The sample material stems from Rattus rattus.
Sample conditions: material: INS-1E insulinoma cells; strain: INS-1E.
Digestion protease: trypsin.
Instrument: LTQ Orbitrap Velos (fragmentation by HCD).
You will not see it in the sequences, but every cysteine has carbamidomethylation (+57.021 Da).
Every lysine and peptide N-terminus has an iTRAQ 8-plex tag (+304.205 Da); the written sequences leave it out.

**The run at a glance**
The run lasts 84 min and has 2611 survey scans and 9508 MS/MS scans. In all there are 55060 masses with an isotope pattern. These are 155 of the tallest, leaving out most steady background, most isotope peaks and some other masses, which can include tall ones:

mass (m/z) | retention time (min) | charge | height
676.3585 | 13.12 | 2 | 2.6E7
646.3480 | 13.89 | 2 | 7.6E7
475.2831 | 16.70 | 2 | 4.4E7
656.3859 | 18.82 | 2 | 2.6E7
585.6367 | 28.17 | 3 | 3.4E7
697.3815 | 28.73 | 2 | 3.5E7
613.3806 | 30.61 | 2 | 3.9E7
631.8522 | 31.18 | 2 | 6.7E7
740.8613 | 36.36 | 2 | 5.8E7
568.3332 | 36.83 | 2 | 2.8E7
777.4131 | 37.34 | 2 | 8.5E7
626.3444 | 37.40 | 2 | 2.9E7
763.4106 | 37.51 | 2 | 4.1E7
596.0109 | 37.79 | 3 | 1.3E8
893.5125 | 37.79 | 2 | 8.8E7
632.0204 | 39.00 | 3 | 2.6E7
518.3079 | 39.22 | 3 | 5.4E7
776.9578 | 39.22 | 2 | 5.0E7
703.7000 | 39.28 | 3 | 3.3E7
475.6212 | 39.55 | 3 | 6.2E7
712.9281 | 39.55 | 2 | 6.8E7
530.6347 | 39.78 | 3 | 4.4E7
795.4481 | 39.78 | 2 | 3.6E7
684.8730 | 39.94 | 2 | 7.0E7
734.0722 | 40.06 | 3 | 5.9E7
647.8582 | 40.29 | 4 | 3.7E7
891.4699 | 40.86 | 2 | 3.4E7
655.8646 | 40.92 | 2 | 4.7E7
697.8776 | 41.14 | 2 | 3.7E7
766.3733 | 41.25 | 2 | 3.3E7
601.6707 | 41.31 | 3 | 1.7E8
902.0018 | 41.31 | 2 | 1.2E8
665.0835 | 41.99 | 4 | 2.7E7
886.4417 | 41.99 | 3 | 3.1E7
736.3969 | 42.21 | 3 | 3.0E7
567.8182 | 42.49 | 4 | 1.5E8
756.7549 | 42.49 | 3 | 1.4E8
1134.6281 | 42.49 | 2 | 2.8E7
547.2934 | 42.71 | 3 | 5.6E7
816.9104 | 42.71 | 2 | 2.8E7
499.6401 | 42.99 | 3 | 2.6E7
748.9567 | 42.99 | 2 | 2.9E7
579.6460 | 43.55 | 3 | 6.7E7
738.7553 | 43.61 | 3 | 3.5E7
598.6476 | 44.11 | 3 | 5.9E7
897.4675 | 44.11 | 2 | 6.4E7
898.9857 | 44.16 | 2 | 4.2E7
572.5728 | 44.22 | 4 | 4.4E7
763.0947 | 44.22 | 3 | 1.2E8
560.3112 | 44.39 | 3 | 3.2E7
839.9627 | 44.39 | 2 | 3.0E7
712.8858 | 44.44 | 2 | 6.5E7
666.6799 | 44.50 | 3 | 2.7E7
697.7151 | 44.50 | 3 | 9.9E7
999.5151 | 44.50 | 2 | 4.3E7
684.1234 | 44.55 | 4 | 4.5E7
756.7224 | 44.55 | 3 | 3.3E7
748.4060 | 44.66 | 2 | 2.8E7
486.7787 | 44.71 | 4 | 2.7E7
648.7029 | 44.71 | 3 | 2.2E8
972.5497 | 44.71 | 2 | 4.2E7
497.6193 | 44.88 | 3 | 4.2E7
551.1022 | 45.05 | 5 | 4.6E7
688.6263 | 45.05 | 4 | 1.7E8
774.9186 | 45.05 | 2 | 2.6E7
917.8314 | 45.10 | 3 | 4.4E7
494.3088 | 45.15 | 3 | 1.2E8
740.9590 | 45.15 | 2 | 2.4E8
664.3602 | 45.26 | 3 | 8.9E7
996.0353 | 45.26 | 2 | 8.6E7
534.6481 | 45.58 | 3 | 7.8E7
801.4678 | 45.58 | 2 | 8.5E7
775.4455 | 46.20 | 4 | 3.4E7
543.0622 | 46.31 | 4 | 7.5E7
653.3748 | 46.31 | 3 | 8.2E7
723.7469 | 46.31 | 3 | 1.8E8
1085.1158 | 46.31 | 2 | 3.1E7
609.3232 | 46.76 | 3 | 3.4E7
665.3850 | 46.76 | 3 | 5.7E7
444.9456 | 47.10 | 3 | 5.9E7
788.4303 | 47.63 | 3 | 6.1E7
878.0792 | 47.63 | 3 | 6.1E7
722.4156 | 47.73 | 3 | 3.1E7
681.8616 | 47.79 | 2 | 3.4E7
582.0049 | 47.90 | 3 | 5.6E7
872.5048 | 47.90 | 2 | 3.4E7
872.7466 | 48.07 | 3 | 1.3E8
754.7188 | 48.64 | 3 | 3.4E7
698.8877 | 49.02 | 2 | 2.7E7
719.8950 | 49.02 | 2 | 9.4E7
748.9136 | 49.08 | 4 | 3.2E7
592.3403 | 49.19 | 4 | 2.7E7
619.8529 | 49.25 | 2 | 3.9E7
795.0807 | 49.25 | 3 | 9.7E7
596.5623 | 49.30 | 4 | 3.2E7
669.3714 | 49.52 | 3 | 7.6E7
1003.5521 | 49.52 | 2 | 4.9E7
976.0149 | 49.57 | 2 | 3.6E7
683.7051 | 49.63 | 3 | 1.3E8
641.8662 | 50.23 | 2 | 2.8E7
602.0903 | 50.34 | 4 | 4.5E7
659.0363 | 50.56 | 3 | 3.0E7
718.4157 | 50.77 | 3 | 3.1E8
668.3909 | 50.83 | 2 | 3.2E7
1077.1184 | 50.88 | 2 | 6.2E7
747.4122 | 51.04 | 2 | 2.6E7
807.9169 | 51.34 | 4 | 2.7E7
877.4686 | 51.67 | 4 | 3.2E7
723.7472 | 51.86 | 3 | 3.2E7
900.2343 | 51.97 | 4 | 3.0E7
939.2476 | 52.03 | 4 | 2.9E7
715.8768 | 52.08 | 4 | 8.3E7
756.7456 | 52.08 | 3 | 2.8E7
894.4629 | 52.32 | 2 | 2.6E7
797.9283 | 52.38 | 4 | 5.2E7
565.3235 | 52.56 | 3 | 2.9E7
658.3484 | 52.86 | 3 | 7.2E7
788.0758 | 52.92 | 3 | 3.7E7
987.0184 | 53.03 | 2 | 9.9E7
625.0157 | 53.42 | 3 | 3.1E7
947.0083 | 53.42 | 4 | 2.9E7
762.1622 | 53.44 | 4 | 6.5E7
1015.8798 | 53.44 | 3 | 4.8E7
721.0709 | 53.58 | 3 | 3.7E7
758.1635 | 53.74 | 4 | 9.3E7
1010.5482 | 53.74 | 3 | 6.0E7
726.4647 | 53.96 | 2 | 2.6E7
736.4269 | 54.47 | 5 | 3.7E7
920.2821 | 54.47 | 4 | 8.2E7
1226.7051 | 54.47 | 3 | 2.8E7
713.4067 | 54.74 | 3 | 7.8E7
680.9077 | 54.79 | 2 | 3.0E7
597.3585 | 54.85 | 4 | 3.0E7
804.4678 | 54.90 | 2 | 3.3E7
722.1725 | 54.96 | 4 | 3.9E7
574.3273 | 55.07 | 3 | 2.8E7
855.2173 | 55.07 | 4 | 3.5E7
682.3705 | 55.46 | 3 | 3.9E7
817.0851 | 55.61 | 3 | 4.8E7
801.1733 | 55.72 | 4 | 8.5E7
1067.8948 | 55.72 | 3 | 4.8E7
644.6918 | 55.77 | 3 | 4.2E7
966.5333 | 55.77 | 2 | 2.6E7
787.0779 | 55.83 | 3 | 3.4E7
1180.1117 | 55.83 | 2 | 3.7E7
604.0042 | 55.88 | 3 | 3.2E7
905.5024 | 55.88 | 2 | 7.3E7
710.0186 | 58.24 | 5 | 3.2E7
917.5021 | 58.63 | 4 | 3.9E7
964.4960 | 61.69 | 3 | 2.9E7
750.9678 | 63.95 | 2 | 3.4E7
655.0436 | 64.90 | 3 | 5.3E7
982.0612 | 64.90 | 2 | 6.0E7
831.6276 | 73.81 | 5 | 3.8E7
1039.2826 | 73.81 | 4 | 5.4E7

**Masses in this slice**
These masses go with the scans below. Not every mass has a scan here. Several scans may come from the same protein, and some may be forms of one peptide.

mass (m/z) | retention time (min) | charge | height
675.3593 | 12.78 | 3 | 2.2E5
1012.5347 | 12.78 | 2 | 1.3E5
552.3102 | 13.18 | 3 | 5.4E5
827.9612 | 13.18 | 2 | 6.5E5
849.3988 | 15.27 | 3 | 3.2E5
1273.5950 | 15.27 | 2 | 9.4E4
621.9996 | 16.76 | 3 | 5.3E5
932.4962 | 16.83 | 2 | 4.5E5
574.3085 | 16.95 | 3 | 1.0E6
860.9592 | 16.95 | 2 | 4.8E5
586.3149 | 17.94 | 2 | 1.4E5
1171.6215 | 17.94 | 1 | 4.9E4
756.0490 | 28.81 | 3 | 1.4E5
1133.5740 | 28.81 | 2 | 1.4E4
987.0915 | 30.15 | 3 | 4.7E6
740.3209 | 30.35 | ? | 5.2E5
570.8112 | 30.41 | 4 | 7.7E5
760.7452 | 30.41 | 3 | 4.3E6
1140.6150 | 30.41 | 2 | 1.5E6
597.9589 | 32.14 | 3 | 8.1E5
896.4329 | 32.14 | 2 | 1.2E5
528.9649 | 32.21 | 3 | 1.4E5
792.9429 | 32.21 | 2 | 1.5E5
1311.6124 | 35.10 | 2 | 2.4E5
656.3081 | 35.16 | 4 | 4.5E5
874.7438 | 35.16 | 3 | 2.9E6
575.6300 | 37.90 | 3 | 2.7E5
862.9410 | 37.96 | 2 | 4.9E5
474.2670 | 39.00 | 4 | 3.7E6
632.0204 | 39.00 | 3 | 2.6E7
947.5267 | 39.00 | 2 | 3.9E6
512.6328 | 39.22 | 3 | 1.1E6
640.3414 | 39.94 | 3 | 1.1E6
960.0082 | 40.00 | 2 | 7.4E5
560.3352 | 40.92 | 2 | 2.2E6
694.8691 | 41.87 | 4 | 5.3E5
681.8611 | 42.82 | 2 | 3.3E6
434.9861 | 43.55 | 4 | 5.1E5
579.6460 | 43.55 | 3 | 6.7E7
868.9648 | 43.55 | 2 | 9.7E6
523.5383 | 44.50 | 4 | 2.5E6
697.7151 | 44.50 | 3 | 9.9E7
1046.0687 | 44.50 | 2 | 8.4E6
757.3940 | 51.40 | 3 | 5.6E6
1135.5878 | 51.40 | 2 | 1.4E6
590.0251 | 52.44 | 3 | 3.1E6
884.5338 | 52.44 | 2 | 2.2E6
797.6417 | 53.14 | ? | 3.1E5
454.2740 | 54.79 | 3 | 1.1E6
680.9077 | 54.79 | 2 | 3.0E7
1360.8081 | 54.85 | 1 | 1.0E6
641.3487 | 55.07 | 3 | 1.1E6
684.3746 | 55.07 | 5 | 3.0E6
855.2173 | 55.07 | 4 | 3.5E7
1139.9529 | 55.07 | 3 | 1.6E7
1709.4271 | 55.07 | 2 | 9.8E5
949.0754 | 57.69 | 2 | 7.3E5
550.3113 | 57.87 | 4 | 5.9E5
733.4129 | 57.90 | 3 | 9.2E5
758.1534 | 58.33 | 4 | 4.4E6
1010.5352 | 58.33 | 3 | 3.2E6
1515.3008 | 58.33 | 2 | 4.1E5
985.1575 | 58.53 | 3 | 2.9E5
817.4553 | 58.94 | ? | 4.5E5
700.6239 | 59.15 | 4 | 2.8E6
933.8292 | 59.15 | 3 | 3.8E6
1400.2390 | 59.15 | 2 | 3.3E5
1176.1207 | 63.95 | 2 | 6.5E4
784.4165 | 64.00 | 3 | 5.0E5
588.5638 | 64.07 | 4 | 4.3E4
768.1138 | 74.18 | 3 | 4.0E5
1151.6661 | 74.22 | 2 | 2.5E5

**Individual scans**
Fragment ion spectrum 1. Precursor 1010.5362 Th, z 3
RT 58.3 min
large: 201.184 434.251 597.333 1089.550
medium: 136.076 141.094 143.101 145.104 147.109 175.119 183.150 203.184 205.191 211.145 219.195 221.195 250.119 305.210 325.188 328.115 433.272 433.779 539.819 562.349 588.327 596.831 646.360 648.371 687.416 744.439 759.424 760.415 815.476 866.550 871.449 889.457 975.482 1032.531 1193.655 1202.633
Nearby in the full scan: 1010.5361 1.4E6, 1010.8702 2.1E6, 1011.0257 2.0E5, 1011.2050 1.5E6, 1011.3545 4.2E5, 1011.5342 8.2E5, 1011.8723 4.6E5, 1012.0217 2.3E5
Interpreted peaks: 175.119 = y(1); 687.416 = y(7); 744.439 = y(8); 815.476 = y(9); 975.482 = y(10); 1032.531 = y(11); 1089.550 = y(12); 1202.633 = y(13); 434.251 = b(1); 866.550 = b(2); 433.779 = b(2)^2; 539.819 = b(4)^2; 1193.655 = b(5); 597.333 = b(5)^2; 759.424 = b(8)^2; 588.327 = b(5)-H2O^2; 183.150 = int PL-CO; 211.145 = int PL; 325.188 = int PLN; 328.115 = int PDD; 760.415 = int KPDD; 136.076 = immonium Y; 305.210 = tag ion
Best hit: EKPDDPLNYFIGGCAGGLTLGAR [secure]

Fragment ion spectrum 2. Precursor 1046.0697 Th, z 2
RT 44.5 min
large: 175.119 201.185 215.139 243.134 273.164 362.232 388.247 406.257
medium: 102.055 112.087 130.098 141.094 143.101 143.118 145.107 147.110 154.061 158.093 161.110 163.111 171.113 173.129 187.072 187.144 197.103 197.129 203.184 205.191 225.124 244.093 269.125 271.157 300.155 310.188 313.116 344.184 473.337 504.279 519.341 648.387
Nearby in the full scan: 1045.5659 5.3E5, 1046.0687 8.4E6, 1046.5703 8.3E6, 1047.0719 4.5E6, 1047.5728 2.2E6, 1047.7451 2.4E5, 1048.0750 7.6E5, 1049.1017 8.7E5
Interpreted peaks: 175.119 = y(1); 504.279 = y(4); 406.257 = b(1); 519.341 = b(2); 648.387 = b(3); 158.093 = y(1)-NH3; 300.155 = int IEG; 102.055 = immonium E; 112.087 = immonium R-NH3
Best hit: TIEIEGLRGANESLER [probable]

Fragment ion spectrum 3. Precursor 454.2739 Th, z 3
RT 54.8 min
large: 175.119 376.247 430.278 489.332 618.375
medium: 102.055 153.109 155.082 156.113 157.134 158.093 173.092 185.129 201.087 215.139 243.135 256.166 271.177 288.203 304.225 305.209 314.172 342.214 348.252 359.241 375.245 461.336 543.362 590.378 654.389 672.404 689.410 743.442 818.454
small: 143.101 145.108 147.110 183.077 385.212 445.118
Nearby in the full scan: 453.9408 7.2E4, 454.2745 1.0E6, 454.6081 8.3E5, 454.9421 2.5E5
Interpreted peaks: 175.119 = y(1); 288.203 = y(2); 359.241 = y(3); 430.278 = y(4); 543.362 = y(5); 672.404 = y(6); 743.442 = y(7); 376.247 = b(1); 489.332 = b(2); 618.375 = b(3); 689.410 = b(4); 818.454 = b(5); 158.093 = y(1)-NH3; 271.177 = y(2)-NH3; 342.214 = y(3)-NH3; 654.389 = y(6)-H2O; 348.252 = a(1); 461.336 = a(2); 590.378 = a(3); 157.134 = int LA-CO; 173.092 = int EA-CO; 183.077 = int EA-H2O; 185.129 = int LA; 201.087 = int EA; 215.139 = int LE-CO; 243.135 = int LE; 256.166 = int LAA; 314.172 = int LEA; 385.212 = int AELA; 102.055 = immonium E; 305.209 = tag ion
Best hit: ALEAELAALR [secure]

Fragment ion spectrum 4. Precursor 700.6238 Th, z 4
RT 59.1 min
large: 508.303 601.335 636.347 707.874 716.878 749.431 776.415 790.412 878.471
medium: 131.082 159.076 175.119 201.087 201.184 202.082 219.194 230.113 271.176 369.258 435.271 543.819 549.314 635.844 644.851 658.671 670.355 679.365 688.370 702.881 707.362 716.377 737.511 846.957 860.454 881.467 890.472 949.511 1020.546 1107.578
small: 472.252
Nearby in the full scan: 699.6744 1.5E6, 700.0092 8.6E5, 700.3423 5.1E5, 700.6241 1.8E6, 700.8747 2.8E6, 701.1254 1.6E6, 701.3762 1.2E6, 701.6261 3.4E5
Interpreted peaks: 175.119 = y(1); 435.271 = y(3); 549.314 = y(4); 636.347 = y(5); 749.431 = y(6); 878.471 = y(7); 949.511 = y(8); 1020.546 = y(9); 1107.578 = y(10); 737.511 = b(1); 369.258 = b(1)^2; 508.303 = b(3)^2; 543.819 = b(4)^2; 601.335 = b(5)^2; 644.851 = b(6)^2; 688.370 = b(7)^2; 716.878 = b(8)^2; 790.412 = b(9)^2; 846.957 = b(10)^2; 890.472 = b(11)^2; 271.176 = y(2)-NH3; 860.454 = y(7)-H2O; 635.844 = b(6)-H2O^2; 679.365 = b(7)-H2O^2; 707.874 = b(8)-H2O^2; 881.467 = b(11)-H2O^2; 131.082 = int SA-CO; 159.076 = int SA; 201.087 = int AE; 202.082 = int SN; 230.113 = int SAA
Best hit: KYDADSSGFISAAELSNFLR [secure]

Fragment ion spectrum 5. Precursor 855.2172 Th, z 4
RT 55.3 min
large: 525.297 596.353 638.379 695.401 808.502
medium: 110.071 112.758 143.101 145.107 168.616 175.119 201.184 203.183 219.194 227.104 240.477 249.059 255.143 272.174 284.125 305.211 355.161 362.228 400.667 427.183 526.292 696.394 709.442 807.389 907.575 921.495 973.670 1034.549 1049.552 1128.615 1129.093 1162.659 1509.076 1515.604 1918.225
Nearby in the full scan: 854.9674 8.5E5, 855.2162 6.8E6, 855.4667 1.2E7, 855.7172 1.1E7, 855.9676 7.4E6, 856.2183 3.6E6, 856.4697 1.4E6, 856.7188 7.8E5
Interpreted peaks: 175.119 = y(1); 272.174 = y(2); 596.353 = y(6); 709.442 = y(7); 808.502 = y(8); 907.575 = y(9); 1128.615 = y(18)^2; 362.228 = b(1); 525.297 = b(2); 638.379 = b(3); 695.401 = b(4); 921.495 = b(6); 1049.552 = b(7); 1162.659 = b(8); 255.143 = y(2)-NH3; 227.104 = int PE; 284.125 = int GPE; 355.161 = int PEQ; 305.211 = tag ion; 526.292 = b(2) isotope; 696.394 = b(4) isotope
Best hit: GYLGPEQLPDCLKGCDVVVIPAGVPR [secure]

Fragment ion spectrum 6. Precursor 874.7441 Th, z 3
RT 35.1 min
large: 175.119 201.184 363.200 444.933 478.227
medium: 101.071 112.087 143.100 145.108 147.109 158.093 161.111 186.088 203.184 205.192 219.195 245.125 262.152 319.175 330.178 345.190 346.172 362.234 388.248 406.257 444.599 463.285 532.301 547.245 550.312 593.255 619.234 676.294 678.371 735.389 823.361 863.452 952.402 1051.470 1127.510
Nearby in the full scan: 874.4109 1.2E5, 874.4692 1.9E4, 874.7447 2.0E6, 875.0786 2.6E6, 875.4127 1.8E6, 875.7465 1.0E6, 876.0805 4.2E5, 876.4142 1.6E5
Interpreted peaks: 175.119 = y(1); 262.152 = y(2); 363.200 = y(3); 478.227 = y(4); 593.255 = y(5); 406.257 = b(1); 463.285 = b(2); 550.312 = b(3); 678.371 = b(4); 735.389 = b(5); 863.452 = b(6); 158.093 = y(1)-NH3; 245.125 = y(2)-NH3; 345.190 = y(3)-H2O; 346.172 = y(3)-NH3; 676.294 = y(6)-CH4SO; 823.361 = y(7)-CH4SO; 952.402 = y(8)-CH4SO; 1051.470 = y(9)-CH4SO; 532.301 = b(3)-H2O; 186.088 = int QG; 101.071 = immonium Q; 112.087 = immonium R-NH3
Best hit: TGSQGQCTQVRVEFM[+15.9949]DDTSR [secure]

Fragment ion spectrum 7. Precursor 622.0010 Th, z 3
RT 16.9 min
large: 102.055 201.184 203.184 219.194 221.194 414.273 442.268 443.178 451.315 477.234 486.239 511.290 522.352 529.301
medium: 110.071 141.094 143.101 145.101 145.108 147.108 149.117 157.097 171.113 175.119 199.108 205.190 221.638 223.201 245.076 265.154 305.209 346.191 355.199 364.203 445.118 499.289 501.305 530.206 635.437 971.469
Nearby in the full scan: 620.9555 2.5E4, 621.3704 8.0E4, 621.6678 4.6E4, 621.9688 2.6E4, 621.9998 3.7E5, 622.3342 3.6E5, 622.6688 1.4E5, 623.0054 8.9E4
Interpreted peaks: 451.315 = y(1); 522.352 = y(2); 635.437 = y(3); 442.268 = b(1); 221.638 = b(1)^2; 529.301 = b(2); 265.154 = b(2)^2; 364.203 = b(4)^2; 971.469 = b(6); 486.239 = b(6)^2; 511.290 = b(2)-H2O; 355.199 = b(4)-H2O^2; 477.234 = b(6)-H2O^2; 414.273 = a(1); 501.305 = a(2); 171.113 = int PT-CO; 199.108 = int PT; 245.076 = int ED; 443.178 = int PTED; 102.055 = immonium E; 110.071 = immonium H; 305.209 = tag ion
Best hit: HSPTEDEEIAK [secure]

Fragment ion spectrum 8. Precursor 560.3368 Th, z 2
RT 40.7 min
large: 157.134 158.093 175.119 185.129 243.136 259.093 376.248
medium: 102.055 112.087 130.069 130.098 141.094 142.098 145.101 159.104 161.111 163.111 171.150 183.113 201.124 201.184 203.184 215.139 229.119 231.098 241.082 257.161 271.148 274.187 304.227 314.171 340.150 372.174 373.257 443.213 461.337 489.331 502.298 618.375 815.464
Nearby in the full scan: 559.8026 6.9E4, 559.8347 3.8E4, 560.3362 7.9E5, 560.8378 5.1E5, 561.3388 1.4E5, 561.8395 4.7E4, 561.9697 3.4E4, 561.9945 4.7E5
Interpreted peaks: 175.119 = y(1); 274.187 = y(2); 373.257 = y(3); 502.298 = y(4); 376.248 = b(1); 489.331 = b(2); 618.375 = b(3); 158.093 = y(1)-NH3; 257.161 = y(2)-NH3; 243.136 = y(4)-NH3^2; 461.337 = a(2); 201.124 = int EV-CO; 229.119 = int EV; 231.098 = int EE-CO; 241.082 = int EE-H2O; 259.093 = int EE; 372.174 = int LEE; 102.055 = immonium E; 112.087 = immonium R-NH3
Best hit: ALEEVVR [secure]

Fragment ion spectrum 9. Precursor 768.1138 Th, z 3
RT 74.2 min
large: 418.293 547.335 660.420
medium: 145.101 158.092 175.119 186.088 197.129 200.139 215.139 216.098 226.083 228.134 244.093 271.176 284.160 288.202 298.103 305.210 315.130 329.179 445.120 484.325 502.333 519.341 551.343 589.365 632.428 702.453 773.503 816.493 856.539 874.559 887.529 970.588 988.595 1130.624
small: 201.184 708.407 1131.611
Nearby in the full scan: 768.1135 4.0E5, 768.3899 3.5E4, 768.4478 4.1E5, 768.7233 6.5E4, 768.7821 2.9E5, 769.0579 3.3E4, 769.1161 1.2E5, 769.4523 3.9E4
Interpreted peaks: 175.119 = y(1); 288.202 = y(2); 502.333 = y(4); 589.365 = y(5); 702.453 = y(6); 816.493 = y(7); 887.529 = y(8); 1130.624 = y(10); 418.293 = b(1); 547.335 = b(2); 660.420 = b(3); 773.503 = b(4); 874.559 = b(5); 988.595 = b(6); 158.092 = y(1)-NH3; 271.176 = y(2)-NH3; 484.325 = y(4)-H2O; 856.539 = b(5)-H2O; 970.588 = b(6)-H2O; 519.341 = a(2); 632.428 = a(3); 186.088 = int AN; 197.129 = int LT-H2O; 200.139 = int NL-CO; 215.139 = int LT; 216.098 = int TN; 226.083 = int NE-H2O; 228.134 = int NL; 244.093 = int NE; 315.130 = int ANE; 329.179 = int LTN; 305.210 = tag ion; 1131.611 = y(10) isotope
Best hit: LEILTNLANEANISTLLR [secure]

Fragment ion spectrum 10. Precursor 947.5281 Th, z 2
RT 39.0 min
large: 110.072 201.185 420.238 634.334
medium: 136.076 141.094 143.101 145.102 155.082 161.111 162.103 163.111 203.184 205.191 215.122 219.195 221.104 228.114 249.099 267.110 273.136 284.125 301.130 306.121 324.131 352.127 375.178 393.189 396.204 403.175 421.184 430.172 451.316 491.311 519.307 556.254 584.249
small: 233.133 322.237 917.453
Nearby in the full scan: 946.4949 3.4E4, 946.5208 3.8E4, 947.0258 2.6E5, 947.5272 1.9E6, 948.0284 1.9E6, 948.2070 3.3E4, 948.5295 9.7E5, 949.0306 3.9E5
Interpreted peaks: 451.316 = y(1); 420.238 = b(1); 519.307 = b(2); 634.334 = b(3); 917.453 = b(6); 491.311 = a(2); 155.082 = int PG; 249.099 = int EH-H2O; 267.110 = int EH; 273.136 = int HY-CO; 284.125 = int PGE; 301.130 = int HY; 306.121 = int GEH-H2O; 324.131 = int GEH; 421.184 = int PGEH; 430.172 = int EHY; 584.249 = int PGEHY; 110.072 = immonium H; 136.076 = immonium Y
Best hit: DVDPGEHYIIK [secure]

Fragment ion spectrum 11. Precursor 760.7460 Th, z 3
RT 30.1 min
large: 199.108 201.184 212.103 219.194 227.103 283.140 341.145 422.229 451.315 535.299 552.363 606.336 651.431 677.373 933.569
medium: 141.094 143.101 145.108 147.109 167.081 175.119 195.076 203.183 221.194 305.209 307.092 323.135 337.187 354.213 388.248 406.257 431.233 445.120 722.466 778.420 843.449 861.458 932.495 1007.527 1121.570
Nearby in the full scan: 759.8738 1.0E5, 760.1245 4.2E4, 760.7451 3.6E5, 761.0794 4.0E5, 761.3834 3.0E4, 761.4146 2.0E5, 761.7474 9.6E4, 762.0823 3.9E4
Interpreted peaks: 451.315 = y(1); 552.363 = y(2); 651.431 = y(3); 722.466 = y(4); 933.569 = y(6); 406.257 = b(1); 535.299 = b(2); 606.336 = b(3); 677.373 = b(4); 778.420 = b(5); 1007.527 = b(8); 1121.570 = b(9); 861.458 = b(6)-H2O; 932.495 = b(7)-H2O; 199.108 = int PE-CO; 212.103 = int NP; 227.103 = int PE; 283.140 = int PNA; 323.135 = int NPE-H2O; 341.145 = int NPE; 305.209 = tag ion
Best hit: TEAATTAGNPEPNAVTK [secure]

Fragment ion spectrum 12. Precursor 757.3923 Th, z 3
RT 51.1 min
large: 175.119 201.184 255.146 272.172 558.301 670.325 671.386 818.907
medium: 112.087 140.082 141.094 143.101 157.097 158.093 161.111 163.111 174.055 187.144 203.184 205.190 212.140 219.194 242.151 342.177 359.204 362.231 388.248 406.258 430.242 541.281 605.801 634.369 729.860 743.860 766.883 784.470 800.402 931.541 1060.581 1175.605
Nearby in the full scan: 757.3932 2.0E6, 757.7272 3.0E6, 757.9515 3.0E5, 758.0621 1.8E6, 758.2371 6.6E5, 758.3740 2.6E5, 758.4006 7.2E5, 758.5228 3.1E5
Interpreted peaks: 175.119 = y(1); 272.172 = y(2); 359.204 = y(3); 430.242 = y(4); 558.301 = y(5); 671.386 = y(6); 784.470 = y(7); 931.541 = y(8); 1060.581 = y(9); 1175.605 = y(10); 818.907 = y(13)^2; 406.258 = b(1); 634.369 = b(3); 605.801 = b(7)^2; 670.325 = b(8)^2; 743.860 = b(9)^2; 800.402 = b(10)^2; 158.093 = y(1)-NH3; 255.146 = y(2)-NH3; 342.177 = y(3)-NH3; 766.883 = y(12)-NH3^2; 242.151 = int IQ; 112.087 = immonium R-NH3
Best hit: TLDSW[+31.9898]RDEFLIQASPR [probable]

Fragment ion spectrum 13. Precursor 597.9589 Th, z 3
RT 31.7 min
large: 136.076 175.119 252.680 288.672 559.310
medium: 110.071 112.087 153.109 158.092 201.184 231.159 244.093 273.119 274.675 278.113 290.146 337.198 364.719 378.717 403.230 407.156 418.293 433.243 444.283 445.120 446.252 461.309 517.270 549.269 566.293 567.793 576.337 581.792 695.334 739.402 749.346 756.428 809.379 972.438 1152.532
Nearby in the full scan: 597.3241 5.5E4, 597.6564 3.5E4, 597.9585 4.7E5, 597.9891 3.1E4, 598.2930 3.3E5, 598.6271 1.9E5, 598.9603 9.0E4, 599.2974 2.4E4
Interpreted peaks: 175.119 = y(1); 290.146 = y(2); 403.230 = y(3); 566.293 = y(4); 695.334 = y(5); 809.379 = y(6); 972.438 = y(7); 461.309 = b(1); 231.159 = b(1)^2; 576.337 = b(2); 288.672 = b(2)^2; 337.198 = b(3)^2; 549.269 = b(6)^2; 158.092 = y(1)-NH3; 273.119 = y(2)-NH3; 1152.532 = y(9)-CH4SO; 559.310 = b(2)-NH3; 756.428 = b(4)-CH4SO; 244.093 = int NE; 278.113 = int YN; 407.156 = int YNE; 112.087 = immonium R-NH3; 136.076 = immonium Y
Best hit: RDPM[+15.9949]YNEYLDR [secure]

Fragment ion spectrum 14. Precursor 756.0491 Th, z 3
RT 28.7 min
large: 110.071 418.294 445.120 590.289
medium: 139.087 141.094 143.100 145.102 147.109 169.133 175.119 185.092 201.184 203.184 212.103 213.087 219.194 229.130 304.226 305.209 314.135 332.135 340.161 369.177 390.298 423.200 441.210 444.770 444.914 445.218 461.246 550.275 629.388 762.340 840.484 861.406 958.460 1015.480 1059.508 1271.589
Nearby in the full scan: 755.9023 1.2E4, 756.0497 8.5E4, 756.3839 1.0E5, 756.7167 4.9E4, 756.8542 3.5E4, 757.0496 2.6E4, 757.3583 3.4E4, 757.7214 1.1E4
Interpreted peaks: 175.119 = y(1); 461.246 = y(4); 590.289 = y(5); 762.340 = y(7); 861.406 = y(8); 958.460 = y(9); 1059.508 = y(10); 1271.589 = y(12); 418.294 = b(1); 629.388 = b(3); 229.130 = y(2)-NH3; 840.484 = b(5)-H2O; 390.298 = a(1); 185.092 = int PD-CO; 212.103 = int PN; 213.087 = int PD; 314.135 = int PDT; 340.161 = int PNQ; 369.177 = int PVGD; 441.210 = int PNQT; 110.071 = immonium H; 305.209 = tag ion
Best hit: LPNQTHPDTPVGDESQAR [secure]

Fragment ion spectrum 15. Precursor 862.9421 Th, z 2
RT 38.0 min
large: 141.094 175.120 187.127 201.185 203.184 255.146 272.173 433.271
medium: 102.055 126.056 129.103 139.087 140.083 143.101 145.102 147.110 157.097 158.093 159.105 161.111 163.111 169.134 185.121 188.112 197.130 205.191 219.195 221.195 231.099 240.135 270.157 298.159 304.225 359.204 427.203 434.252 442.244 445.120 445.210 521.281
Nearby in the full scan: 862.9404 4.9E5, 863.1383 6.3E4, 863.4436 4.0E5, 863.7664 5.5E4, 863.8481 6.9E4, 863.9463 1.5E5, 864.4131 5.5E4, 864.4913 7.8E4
Interpreted peaks: 175.120 = y(1); 272.173 = y(2); 359.204 = y(3); 433.271 = b(1); 158.093 = y(1)-NH3; 255.146 = y(2)-NH3; 442.244 = y(4)-CH4SO; 102.055 = immonium E
Best hit: QLENTISEM[+15.9949]SPR [probable]

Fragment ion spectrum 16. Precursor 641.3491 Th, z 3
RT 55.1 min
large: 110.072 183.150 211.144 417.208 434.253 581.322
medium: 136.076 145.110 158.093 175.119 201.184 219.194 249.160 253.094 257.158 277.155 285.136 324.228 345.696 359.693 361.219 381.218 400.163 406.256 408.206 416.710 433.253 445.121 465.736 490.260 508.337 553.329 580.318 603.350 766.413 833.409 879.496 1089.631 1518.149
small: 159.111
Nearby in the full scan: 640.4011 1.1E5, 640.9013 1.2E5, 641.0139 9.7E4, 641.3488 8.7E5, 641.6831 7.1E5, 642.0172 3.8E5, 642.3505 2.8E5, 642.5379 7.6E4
Interpreted peaks: 175.119 = y(1); 361.219 = y(3); 490.260 = y(4); 603.350 = y(5); 766.413 = y(6); 879.496 = y(7); 1089.631 = y(9); 434.253 = b(1); 581.322 = b(2); 359.693 = b(3)^2; 833.409 = b(4); 417.208 = b(4)^2; 465.736 = b(5)^2; 158.093 = y(1)-NH3; 257.158 = y(2)-NH3; 408.206 = b(4)-H2O^2; 406.256 = a(1); 553.329 = a(2); 183.150 = int PL-CO; 211.144 = int PL; 249.160 = int IY-CO; 253.094 = int HD; 277.155 = int IY; 285.136 = int FH; 324.228 = int PLI; 400.163 = int FHD; 110.072 = immonium H; 136.076 = immonium Y
Best hit: EFHDPLIYIESVR [secure]

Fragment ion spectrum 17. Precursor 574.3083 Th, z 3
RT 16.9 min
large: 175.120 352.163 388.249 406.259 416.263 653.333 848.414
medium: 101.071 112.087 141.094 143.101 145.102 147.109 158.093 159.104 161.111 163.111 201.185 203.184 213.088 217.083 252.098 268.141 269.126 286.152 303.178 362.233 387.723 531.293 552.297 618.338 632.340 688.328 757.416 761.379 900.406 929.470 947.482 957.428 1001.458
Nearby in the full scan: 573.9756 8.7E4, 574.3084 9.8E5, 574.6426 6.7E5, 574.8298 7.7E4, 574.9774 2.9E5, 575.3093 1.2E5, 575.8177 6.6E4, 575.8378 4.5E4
Interpreted peaks: 175.120 = y(1); 303.178 = y(2); 416.263 = y(3); 531.293 = y(4); 632.340 = y(5); 761.379 = y(6); 848.414 = y(7); 947.482 = y(8); 552.297 = y(9)^2; 406.259 = b(1); 618.338 = b(3); 387.723 = b(4)^2; 653.333 = b(9)^2; 158.093 = y(1)-NH3; 286.152 = y(2)-NH3; 929.470 = y(8)-H2O; 757.416 = b(4)-NH3; 213.088 = int PD; 217.083 = int SE; 101.071 = immonium Q; 112.087 = immonium R-NH3
Best hit: TPDRVSETDIQR [secure]

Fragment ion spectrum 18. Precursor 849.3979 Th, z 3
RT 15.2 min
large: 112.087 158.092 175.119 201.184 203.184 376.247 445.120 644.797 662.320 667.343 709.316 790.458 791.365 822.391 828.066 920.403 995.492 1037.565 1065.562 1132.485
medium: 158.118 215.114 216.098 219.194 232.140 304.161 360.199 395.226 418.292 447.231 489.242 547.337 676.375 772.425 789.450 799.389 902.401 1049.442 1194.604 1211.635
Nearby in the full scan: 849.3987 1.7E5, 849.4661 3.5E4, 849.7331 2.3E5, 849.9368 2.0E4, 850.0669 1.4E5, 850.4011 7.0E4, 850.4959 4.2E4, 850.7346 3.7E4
Interpreted peaks: 175.119 = y(1); 232.140 = y(2); 360.199 = y(3); 447.231 = y(4); 662.320 = y(6); 791.365 = y(7); 920.403 = y(8); 1049.442 = y(9); 376.247 = b(1); 789.450 = b(4); 395.226 = b(4)^2; 1065.562 = b(6); 1194.604 = b(7); 158.092 = y(1)-NH3; 215.114 = y(2)-NH3; 902.401 = y(8)-H2O; 1132.485 = y(10)-CH4SO; 772.425 = b(4)-NH3; 667.343 = b(8)-NH3^2; 1037.565 = a(6); 828.066 = p-CH4SO^3; 216.098 = int SQ; 112.087 = immonium R-NH3
Best hit: ARQEFEERM[+15.9949]EEESQSQGR [secure]

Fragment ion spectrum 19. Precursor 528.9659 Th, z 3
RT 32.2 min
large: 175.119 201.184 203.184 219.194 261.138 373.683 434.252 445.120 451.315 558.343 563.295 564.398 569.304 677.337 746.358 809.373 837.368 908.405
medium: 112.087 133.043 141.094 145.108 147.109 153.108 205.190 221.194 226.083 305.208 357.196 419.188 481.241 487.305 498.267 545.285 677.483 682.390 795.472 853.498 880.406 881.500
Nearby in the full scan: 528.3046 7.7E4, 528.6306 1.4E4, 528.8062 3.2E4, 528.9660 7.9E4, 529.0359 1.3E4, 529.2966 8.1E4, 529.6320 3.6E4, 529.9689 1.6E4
Interpreted peaks: 451.315 = y(1); 564.398 = y(2); 677.483 = y(3); 434.252 = b(1); 563.295 = b(2); 677.337 = b(3); 837.368 = b(4); 908.405 = b(5); 545.285 = b(2)-H2O; 809.373 = a(4); 880.406 = a(5); 133.043 = immonium C(cam); 305.208 = tag ion
Best hit: EENCAILK [secure]

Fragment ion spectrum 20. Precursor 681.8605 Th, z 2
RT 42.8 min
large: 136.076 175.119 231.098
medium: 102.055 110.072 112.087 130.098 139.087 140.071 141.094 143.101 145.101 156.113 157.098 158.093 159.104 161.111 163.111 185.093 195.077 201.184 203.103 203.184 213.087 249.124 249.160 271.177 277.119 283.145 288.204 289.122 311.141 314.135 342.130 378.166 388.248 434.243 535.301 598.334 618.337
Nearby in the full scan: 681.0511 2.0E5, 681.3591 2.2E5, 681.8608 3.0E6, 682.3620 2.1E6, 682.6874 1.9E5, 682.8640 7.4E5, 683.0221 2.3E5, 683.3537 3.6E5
Interpreted peaks: 175.119 = y(1); 288.204 = y(2); 598.334 = y(4); 535.301 = b(2); 158.093 = y(1)-NH3; 271.177 = y(2)-NH3; 434.243 = y(3)-NH3; 618.337 = b(3)-H2O; 378.166 = int TEF; 102.055 = immonium E; 112.087 = immonium R-NH3; 136.076 = immonium Y
Best hit: TETEFYLR [secure]

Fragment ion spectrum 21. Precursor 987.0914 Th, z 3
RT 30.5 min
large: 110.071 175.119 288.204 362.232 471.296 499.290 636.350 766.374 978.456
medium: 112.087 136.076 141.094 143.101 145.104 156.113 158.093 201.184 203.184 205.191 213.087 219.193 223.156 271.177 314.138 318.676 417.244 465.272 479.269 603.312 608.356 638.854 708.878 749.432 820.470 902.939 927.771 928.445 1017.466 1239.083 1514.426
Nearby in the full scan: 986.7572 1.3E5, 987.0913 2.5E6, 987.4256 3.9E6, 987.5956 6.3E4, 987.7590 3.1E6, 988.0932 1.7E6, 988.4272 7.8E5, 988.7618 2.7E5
Interpreted peaks: nothing assigned
Best hit: no peptide assigned

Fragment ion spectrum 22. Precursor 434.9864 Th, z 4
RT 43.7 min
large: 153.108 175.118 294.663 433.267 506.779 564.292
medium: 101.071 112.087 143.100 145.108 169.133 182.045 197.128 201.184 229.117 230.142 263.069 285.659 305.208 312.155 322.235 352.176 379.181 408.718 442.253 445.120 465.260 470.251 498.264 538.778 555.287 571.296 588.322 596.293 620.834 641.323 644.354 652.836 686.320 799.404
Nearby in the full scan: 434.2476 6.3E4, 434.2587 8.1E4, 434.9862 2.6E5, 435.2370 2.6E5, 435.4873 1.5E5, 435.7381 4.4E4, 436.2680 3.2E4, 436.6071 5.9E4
Interpreted peaks: 175.118 = y(1); 230.142 = y(3)^2; 588.322 = y(4); 294.663 = y(4)^2; 352.176 = y(5)^2; 408.718 = y(6)^2; 465.260 = y(7)^2; 538.778 = y(8)^2; 596.293 = y(9)^2; 652.836 = y(10)^2; 433.267 = b(1); 442.253 = y(3)-NH3; 571.296 = y(4)-NH3; 285.659 = y(4)-H2O^2; 686.320 = y(5)-NH3; 799.404 = y(6)-NH3; 506.779 = y(8)-CH4SO^2; 564.292 = y(9)-CH4SO^2; 620.834 = y(10)-CH4SO^2; 644.354 = b(3)-NH3; 229.117 = int LD; 263.069 = int DM[+15.9949]; 101.071 = immonium Q; 112.087 = immonium R-NH3; 305.208 = tag ion
Best hit: QLDM[+15.9949]ILDEQRR [secure]

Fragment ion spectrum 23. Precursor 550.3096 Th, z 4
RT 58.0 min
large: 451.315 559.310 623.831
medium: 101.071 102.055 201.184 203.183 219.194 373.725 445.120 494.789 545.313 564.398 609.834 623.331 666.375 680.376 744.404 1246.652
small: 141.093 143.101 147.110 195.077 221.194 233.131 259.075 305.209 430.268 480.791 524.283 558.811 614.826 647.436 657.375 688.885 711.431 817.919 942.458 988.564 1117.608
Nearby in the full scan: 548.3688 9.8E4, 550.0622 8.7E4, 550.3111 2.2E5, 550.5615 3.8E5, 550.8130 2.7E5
Interpreted peaks: 451.315 = y(1); 564.398 = y(2); 711.431 = y(3); 373.725 = b(4)^2; 430.268 = b(5)^2; 988.564 = b(6); 494.789 = b(6)^2; 1117.608 = b(7); 559.310 = b(7)^2; 1246.652 = b(8); 623.831 = b(8)^2; 680.376 = b(9)^2; 744.404 = b(10)^2; 817.919 = b(11)^2; 647.436 = y(3)-CH4SO; 614.826 = b(8)-H2O^2; 101.071 = immonium Q; 102.055 = immonium E; 305.209 = tag ion
Best hit: GLRDLEEEIQM[+15.9949]LK [secure]

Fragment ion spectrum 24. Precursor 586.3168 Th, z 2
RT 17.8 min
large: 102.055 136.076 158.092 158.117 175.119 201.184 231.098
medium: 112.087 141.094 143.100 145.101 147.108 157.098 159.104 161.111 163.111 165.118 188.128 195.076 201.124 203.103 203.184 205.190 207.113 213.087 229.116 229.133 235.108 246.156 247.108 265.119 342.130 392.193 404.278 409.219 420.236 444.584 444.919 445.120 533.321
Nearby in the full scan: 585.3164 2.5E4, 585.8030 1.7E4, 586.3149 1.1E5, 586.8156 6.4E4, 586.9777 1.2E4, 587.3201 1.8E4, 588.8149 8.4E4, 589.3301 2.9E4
Interpreted peaks: 175.119 = y(1); 246.156 = y(2); 409.219 = y(3); 404.278 = b(1); 533.321 = b(2); 158.092 = y(1)-NH3; 229.133 = y(2)-NH3; 392.193 = y(3)-NH3; 102.055 = immonium E; 112.087 = immonium R-NH3; 136.076 = immonium Y
Best hit: VETEYAR [secure]

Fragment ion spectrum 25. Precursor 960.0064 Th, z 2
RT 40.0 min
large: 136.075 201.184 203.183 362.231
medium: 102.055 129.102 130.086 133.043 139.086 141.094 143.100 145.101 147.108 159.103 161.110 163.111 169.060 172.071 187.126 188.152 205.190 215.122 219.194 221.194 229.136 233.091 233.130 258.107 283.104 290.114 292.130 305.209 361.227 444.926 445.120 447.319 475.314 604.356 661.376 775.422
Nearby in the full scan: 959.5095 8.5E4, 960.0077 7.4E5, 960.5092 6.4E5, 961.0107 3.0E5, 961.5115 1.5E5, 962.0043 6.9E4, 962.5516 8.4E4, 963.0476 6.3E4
Interpreted peaks: 362.231 = b(1); 475.314 = b(2); 604.356 = b(3); 661.376 = b(4); 775.422 = b(5); 447.319 = a(2); 102.055 = immonium E; 133.043 = immonium C(cam); 136.075 = immonium Y; 305.209 = tag ion
Best hit: GIEGNYQELCK [secure]

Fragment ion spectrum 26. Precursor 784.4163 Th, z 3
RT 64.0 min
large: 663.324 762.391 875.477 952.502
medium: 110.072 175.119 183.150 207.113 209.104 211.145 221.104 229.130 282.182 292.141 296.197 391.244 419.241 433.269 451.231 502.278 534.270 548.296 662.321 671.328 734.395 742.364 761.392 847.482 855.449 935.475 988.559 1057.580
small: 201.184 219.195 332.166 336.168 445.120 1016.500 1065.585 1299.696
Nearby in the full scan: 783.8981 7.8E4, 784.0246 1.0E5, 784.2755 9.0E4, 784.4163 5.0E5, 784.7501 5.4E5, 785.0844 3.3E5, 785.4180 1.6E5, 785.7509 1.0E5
Interpreted peaks: 175.119 = y(1); 451.231 = y(3); 1016.500 = y(8); 433.269 = b(1); 548.296 = b(2); 663.324 = b(3); 762.391 = b(4); 875.477 = b(5); 988.559 = b(6); 534.270 = y(4)-CH4SO; 671.328 = y(5)-CH4SO; 742.364 = y(6)-CH4SO; 855.449 = y(7)-CH4SO; 952.502 = y(8)-CH4SO; 1065.585 = y(9)-CH4SO; 1299.696 = y(11)-CH4SO; 1057.580 = b(7)-H2O; 734.395 = a(4); 847.482 = a(5); 183.150 = int LP-CO; 209.104 = int AH; 211.145 = int LP; 282.182 = int PLA; 419.241 = int PLAH; 110.072 = immonium H
Best hit: QDDVLISFLPLAHM[+15.9949]FER [secure]

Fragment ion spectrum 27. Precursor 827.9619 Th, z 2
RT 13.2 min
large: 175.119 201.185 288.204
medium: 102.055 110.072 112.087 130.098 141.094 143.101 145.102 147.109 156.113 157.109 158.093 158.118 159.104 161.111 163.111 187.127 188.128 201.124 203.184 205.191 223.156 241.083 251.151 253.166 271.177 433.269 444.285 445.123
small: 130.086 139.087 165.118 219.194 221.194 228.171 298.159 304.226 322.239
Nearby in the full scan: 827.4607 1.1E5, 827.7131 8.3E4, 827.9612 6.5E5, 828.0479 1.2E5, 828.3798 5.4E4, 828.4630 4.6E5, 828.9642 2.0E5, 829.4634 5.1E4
Interpreted peaks: 175.119 = y(1); 288.204 = y(2); 433.269 = b(1); 157.109 = y(1)-H2O; 158.093 = y(1)-NH3; 271.177 = y(2)-NH3; 102.055 = immonium E; 112.087 = immonium R-NH3
Best hit: QKEEEDLR [probable]

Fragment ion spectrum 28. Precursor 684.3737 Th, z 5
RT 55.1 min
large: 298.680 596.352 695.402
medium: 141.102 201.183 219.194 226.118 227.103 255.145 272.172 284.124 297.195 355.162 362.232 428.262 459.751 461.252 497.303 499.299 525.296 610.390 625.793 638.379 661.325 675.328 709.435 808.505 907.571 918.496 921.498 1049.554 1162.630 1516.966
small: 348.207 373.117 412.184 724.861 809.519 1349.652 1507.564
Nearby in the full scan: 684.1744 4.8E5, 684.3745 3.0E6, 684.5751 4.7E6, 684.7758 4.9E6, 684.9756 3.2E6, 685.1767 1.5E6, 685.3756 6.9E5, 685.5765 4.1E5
Same neutral mass as scan 5, in a different charge state and at about the same time. The peaks in common include scan 5's b(4), b(6), b(7), y(2), y(6), y(7), y(8) and y(9).
Interpreted peaks: 272.172 = y(2); 428.262 = y(4); 499.299 = y(5); 596.352 = y(6); 298.680 = y(6)^2; 709.435 = y(7); 808.505 = y(8); 907.571 = y(9); 362.232 = b(1); 525.296 = b(2); 638.379 = b(3); 695.402 = b(4); 921.498 = b(6); 1049.554 = b(7); 1162.630 = b(8); 255.145 = y(2)-NH3; 497.303 = a(2); 610.390 = a(3); 226.118 = int PAG; 227.103 = int PE; 284.124 = int GPE; 355.162 = int PEQ; 373.117 = int PDC; 412.184 = int GPEQ; 918.496 = int PDCLK; 809.519 = y(8) isotope
Best hit: GYLGPEQLPDCLKGCDVVVIPAGVPR [secure]

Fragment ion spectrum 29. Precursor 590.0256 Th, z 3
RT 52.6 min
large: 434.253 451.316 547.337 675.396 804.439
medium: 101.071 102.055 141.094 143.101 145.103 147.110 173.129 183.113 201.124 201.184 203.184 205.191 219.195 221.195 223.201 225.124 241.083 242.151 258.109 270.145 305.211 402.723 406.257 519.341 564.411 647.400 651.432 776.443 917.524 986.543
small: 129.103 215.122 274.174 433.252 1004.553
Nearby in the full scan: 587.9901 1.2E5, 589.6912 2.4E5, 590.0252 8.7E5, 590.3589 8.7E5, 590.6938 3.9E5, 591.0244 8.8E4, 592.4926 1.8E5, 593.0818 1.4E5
Interpreted peaks: 451.316 = y(1); 651.432 = y(3); 434.253 = b(1); 547.337 = b(2); 675.396 = b(3); 804.439 = b(4); 917.524 = b(5); 1004.553 = b(6); 986.543 = b(6)-H2O; 406.257 = a(1); 519.341 = a(2); 647.400 = a(3); 776.443 = a(4); 173.129 = int LS-CO; 183.113 = int LS-H2O; 201.124 = int LS; 242.151 = int LQ; 258.109 = int QE; 101.071 = immonium Q; 102.055 = immonium E; 305.211 = tag ion
Best hit: ELQELSLSIK [secure]

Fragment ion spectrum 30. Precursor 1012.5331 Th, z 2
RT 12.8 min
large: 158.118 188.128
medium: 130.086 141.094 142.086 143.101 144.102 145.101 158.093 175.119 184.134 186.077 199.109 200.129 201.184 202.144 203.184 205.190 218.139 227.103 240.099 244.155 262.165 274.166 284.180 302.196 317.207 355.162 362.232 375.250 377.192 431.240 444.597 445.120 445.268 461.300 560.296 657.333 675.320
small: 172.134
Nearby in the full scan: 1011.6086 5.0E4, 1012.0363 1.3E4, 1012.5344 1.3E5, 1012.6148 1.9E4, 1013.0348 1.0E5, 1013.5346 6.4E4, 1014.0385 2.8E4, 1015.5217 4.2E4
Interpreted peaks: 175.119 = y(1); 431.240 = y(3); 560.296 = y(4); 657.333 = y(5); 362.232 = b(1); 158.093 = y(1)-NH3; 445.268 = b(2)-CH4SO; 675.320 = b(4)-CH4SO
Best hit: GM[+15.9949]DDPKVPEQQR [probable]

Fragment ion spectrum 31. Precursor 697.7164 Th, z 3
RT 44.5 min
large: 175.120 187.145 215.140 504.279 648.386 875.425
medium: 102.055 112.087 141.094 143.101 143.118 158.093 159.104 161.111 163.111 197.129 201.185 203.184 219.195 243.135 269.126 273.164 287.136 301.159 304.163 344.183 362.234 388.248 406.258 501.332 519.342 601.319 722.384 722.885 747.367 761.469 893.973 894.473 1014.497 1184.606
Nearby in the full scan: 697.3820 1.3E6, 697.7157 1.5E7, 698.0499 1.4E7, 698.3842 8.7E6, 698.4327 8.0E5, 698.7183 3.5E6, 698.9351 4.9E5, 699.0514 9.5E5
Same neutral mass as scan 2, at another charge and at about the same time. Shared peaks include scan 2's b(1), b(2), b(3), y(1) and y(4).
Interpreted peaks: 175.120 = y(1); 304.163 = y(2); 504.279 = y(4); 747.367 = y(6); 875.425 = y(8); 601.319 = y(11)^2; 722.384 = y(13)^2; 406.258 = b(1); 519.342 = b(2); 648.386 = b(3); 761.469 = b(4); 158.093 = y(1)-NH3; 287.136 = y(2)-NH3; 1014.497 = y(9)-NH3; 1184.606 = y(11)-NH3; 501.332 = b(2)-H2O; 215.140 = int IE-CO; 243.135 = int IE; 102.055 = immonium E; 112.087 = immonium R-NH3; 722.885 = y(13)^2 isotope
Best hit: TIEIEGLRGANESLER [secure]

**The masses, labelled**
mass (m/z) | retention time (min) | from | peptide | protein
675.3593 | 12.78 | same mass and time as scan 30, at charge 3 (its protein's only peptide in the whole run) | GM[+15.9949]DDPKVPEQQR | Crat (rests on one peptide)
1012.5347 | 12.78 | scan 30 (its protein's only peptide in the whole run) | GM[+15.9949]DDPKVPEQQR | Crat (rests on one peptide)
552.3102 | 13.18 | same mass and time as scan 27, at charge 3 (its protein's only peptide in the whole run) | QKEEEDLR | Iqcb1 (rests on one peptide)
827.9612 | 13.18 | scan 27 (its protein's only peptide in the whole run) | QKEEEDLR | Iqcb1 (rests on one peptide)
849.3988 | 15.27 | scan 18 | ARQEFEERM[+15.9949]EEESQSQGR | Smc1a
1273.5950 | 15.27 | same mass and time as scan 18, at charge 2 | ARQEFEERM[+15.9949]EEESQSQGR | Smc1a
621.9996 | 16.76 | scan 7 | HSPTEDEEIAK | Map1b
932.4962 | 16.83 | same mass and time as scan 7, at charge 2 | HSPTEDEEIAK | Map1b
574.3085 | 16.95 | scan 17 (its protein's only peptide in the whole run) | TPDRVSETDIQR | Scg5 (rests on one peptide)
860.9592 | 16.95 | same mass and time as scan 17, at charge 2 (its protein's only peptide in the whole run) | TPDRVSETDIQR | Scg5 (rests on one peptide)
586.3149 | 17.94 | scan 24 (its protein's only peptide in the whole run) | VETEYAR | Tead3 (rests on one peptide)
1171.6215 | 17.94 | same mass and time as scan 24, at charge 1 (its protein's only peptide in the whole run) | VETEYAR | Tead3 (rests on one peptide)
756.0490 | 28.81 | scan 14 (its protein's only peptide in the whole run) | LPNQTHPDTPVGDESQAR | Sars2 (rests on one peptide)
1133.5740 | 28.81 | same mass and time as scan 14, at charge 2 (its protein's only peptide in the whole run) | LPNQTHPDTPVGDESQAR | Sars2 (rests on one peptide)
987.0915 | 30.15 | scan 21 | unknown | -
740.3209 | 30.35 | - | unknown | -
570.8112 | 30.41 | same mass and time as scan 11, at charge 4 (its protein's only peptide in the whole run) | TEAATTAGNPEPNAVTK | Map4 (rests on one peptide)
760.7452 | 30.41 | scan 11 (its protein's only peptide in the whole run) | TEAATTAGNPEPNAVTK | Map4 (rests on one peptide)
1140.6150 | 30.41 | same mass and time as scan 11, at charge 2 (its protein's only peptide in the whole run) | TEAATTAGNPEPNAVTK | Map4 (rests on one peptide)
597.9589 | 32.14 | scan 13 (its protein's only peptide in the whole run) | RDPM[+15.9949]YNEYLDR | Get4 (rests on one peptide)
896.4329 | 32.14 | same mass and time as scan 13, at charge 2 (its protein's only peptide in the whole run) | RDPM[+15.9949]YNEYLDR | Get4 (rests on one peptide)
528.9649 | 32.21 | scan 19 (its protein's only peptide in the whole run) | EENCAILK | Thop1 (rests on one peptide)
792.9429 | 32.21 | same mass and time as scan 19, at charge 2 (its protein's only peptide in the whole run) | EENCAILK | Thop1 (rests on one peptide)
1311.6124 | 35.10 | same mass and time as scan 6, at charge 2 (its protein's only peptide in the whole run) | TGSQGQCTQVRVEFM[+15.9949]DDTSR | Rps28 (rests on one peptide)
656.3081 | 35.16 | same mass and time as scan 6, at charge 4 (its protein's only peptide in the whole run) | TGSQGQCTQVRVEFM[+15.9949]DDTSR | Rps28 (rests on one peptide)
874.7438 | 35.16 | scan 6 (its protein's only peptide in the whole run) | TGSQGQCTQVRVEFM[+15.9949]DDTSR | Rps28 (rests on one peptide)
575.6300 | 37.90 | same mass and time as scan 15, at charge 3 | QLENTISEM[+15.9949]SPR | Etl4
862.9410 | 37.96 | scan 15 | QLENTISEM[+15.9949]SPR | Etl4
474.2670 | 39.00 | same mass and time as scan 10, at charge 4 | DVDPGEHYIIK | Arg1
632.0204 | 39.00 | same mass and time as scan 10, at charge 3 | DVDPGEHYIIK | Arg1
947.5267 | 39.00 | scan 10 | DVDPGEHYIIK | Arg1
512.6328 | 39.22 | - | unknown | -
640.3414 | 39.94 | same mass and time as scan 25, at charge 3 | GIEGNYQELCK | Acsl6 (or a close relative)
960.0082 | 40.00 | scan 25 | GIEGNYQELCK | Acsl6 (or a close relative)
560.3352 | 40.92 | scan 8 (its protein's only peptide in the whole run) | ALEEVVR | Icoslg (rests on one peptide)
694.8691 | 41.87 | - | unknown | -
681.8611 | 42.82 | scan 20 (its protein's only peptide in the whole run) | TETEFYLR | Manba (rests on one peptide)
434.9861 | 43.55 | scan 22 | QLDM[+15.9949]ILDEQRR | Lman1
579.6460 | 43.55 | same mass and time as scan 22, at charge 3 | QLDM[+15.9949]ILDEQRR | Lman1
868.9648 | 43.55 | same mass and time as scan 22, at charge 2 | QLDM[+15.9949]ILDEQRR | Lman1
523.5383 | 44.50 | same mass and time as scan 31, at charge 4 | TIEIEGLRGANESLER | Ina
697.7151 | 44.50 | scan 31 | TIEIEGLRGANESLER | Ina
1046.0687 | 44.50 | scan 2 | TIEIEGLRGANESLER | Ina
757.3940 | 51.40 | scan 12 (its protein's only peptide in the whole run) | TLDSW[+31.9898]RDEFLIQASPR | Rab7a (rests on one peptide)
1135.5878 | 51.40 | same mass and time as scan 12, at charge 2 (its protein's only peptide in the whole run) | TLDSW[+31.9898]RDEFLIQASPR | Rab7a (rests on one peptide)
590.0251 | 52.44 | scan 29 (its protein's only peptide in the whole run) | ELQELSLSIK | Ufl1 (rests on one peptide)
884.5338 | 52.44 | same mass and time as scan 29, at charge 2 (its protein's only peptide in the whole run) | ELQELSLSIK | Ufl1 (rests on one peptide)
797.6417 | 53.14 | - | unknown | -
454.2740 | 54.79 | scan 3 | ALEAELAALR | Ina
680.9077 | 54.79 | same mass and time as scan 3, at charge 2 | ALEAELAALR | Ina
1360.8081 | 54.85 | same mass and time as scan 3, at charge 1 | ALEAELAALR | Ina
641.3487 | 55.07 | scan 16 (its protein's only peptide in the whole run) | EFHDPLIYIESVR | Jarid2 (rests on one peptide)
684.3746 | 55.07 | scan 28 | GYLGPEQLPDCLKGCDVVVIPAGVPR | Mdh2
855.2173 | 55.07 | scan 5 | GYLGPEQLPDCLKGCDVVVIPAGVPR | Mdh2
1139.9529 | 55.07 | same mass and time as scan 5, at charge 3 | GYLGPEQLPDCLKGCDVVVIPAGVPR | Mdh2
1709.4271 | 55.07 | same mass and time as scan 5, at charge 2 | GYLGPEQLPDCLKGCDVVVIPAGVPR | Mdh2
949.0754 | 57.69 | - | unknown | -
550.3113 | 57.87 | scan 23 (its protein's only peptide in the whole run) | GLRDLEEEIQM[+15.9949]LK | Erc1 (rests on one peptide)
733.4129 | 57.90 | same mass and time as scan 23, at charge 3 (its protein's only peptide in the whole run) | GLRDLEEEIQM[+15.9949]LK | Erc1 (rests on one peptide)
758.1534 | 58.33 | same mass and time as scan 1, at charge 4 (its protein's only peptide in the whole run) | EKPDDPLNYFIGGCAGGLTLGAR | Ndufa11 (rests on one peptide)
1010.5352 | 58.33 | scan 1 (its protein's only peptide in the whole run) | EKPDDPLNYFIGGCAGGLTLGAR | Ndufa11 (rests on one peptide)
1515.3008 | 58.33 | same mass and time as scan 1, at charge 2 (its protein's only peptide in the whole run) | EKPDDPLNYFIGGCAGGLTLGAR | Ndufa11 (rests on one peptide)
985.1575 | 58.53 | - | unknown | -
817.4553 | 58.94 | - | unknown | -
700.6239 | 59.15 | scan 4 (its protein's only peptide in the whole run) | KYDADSSGFISAAELSNFLR | Scgn (rests on one peptide)
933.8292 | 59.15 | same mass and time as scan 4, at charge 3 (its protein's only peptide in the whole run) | KYDADSSGFISAAELSNFLR | Scgn (rests on one peptide)
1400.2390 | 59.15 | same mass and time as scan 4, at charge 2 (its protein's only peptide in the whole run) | KYDADSSGFISAAELSNFLR | Scgn (rests on one peptide)
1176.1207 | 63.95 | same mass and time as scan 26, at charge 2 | QDDVLISFLPLAHM[+15.9949]FER | Acsl6 (or a close relative)
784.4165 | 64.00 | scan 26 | QDDVLISFLPLAHM[+15.9949]FER | Acsl6 (or a close relative)
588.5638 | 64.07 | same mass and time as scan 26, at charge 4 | QDDVLISFLPLAHM[+15.9949]FER | Acsl6 (or a close relative)
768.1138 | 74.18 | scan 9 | LEILTNLANEANISTLLR | a variant or close relative of Ap3b2
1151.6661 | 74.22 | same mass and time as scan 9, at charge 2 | LEILTNLANEANISTLLR | a variant or close relative of Ap3b2

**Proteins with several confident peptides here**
- Scans 2, 3 and 31: 2 peptides of Alpha-internexin (Ina, P23565, Rattus norvegicus). These scans cover residues 121-130 and 323-338 of its 505 residues.
- Scans 25 and 26: 2 peptides of Isoform 2 of Long-chain-fatty-acid--CoA ligase 6 (Acsl6, P33124-2, Rattus norvegicus). These scans cover residues 312-328 and 616-626 of its 697 residues. Each could also come from a close relative.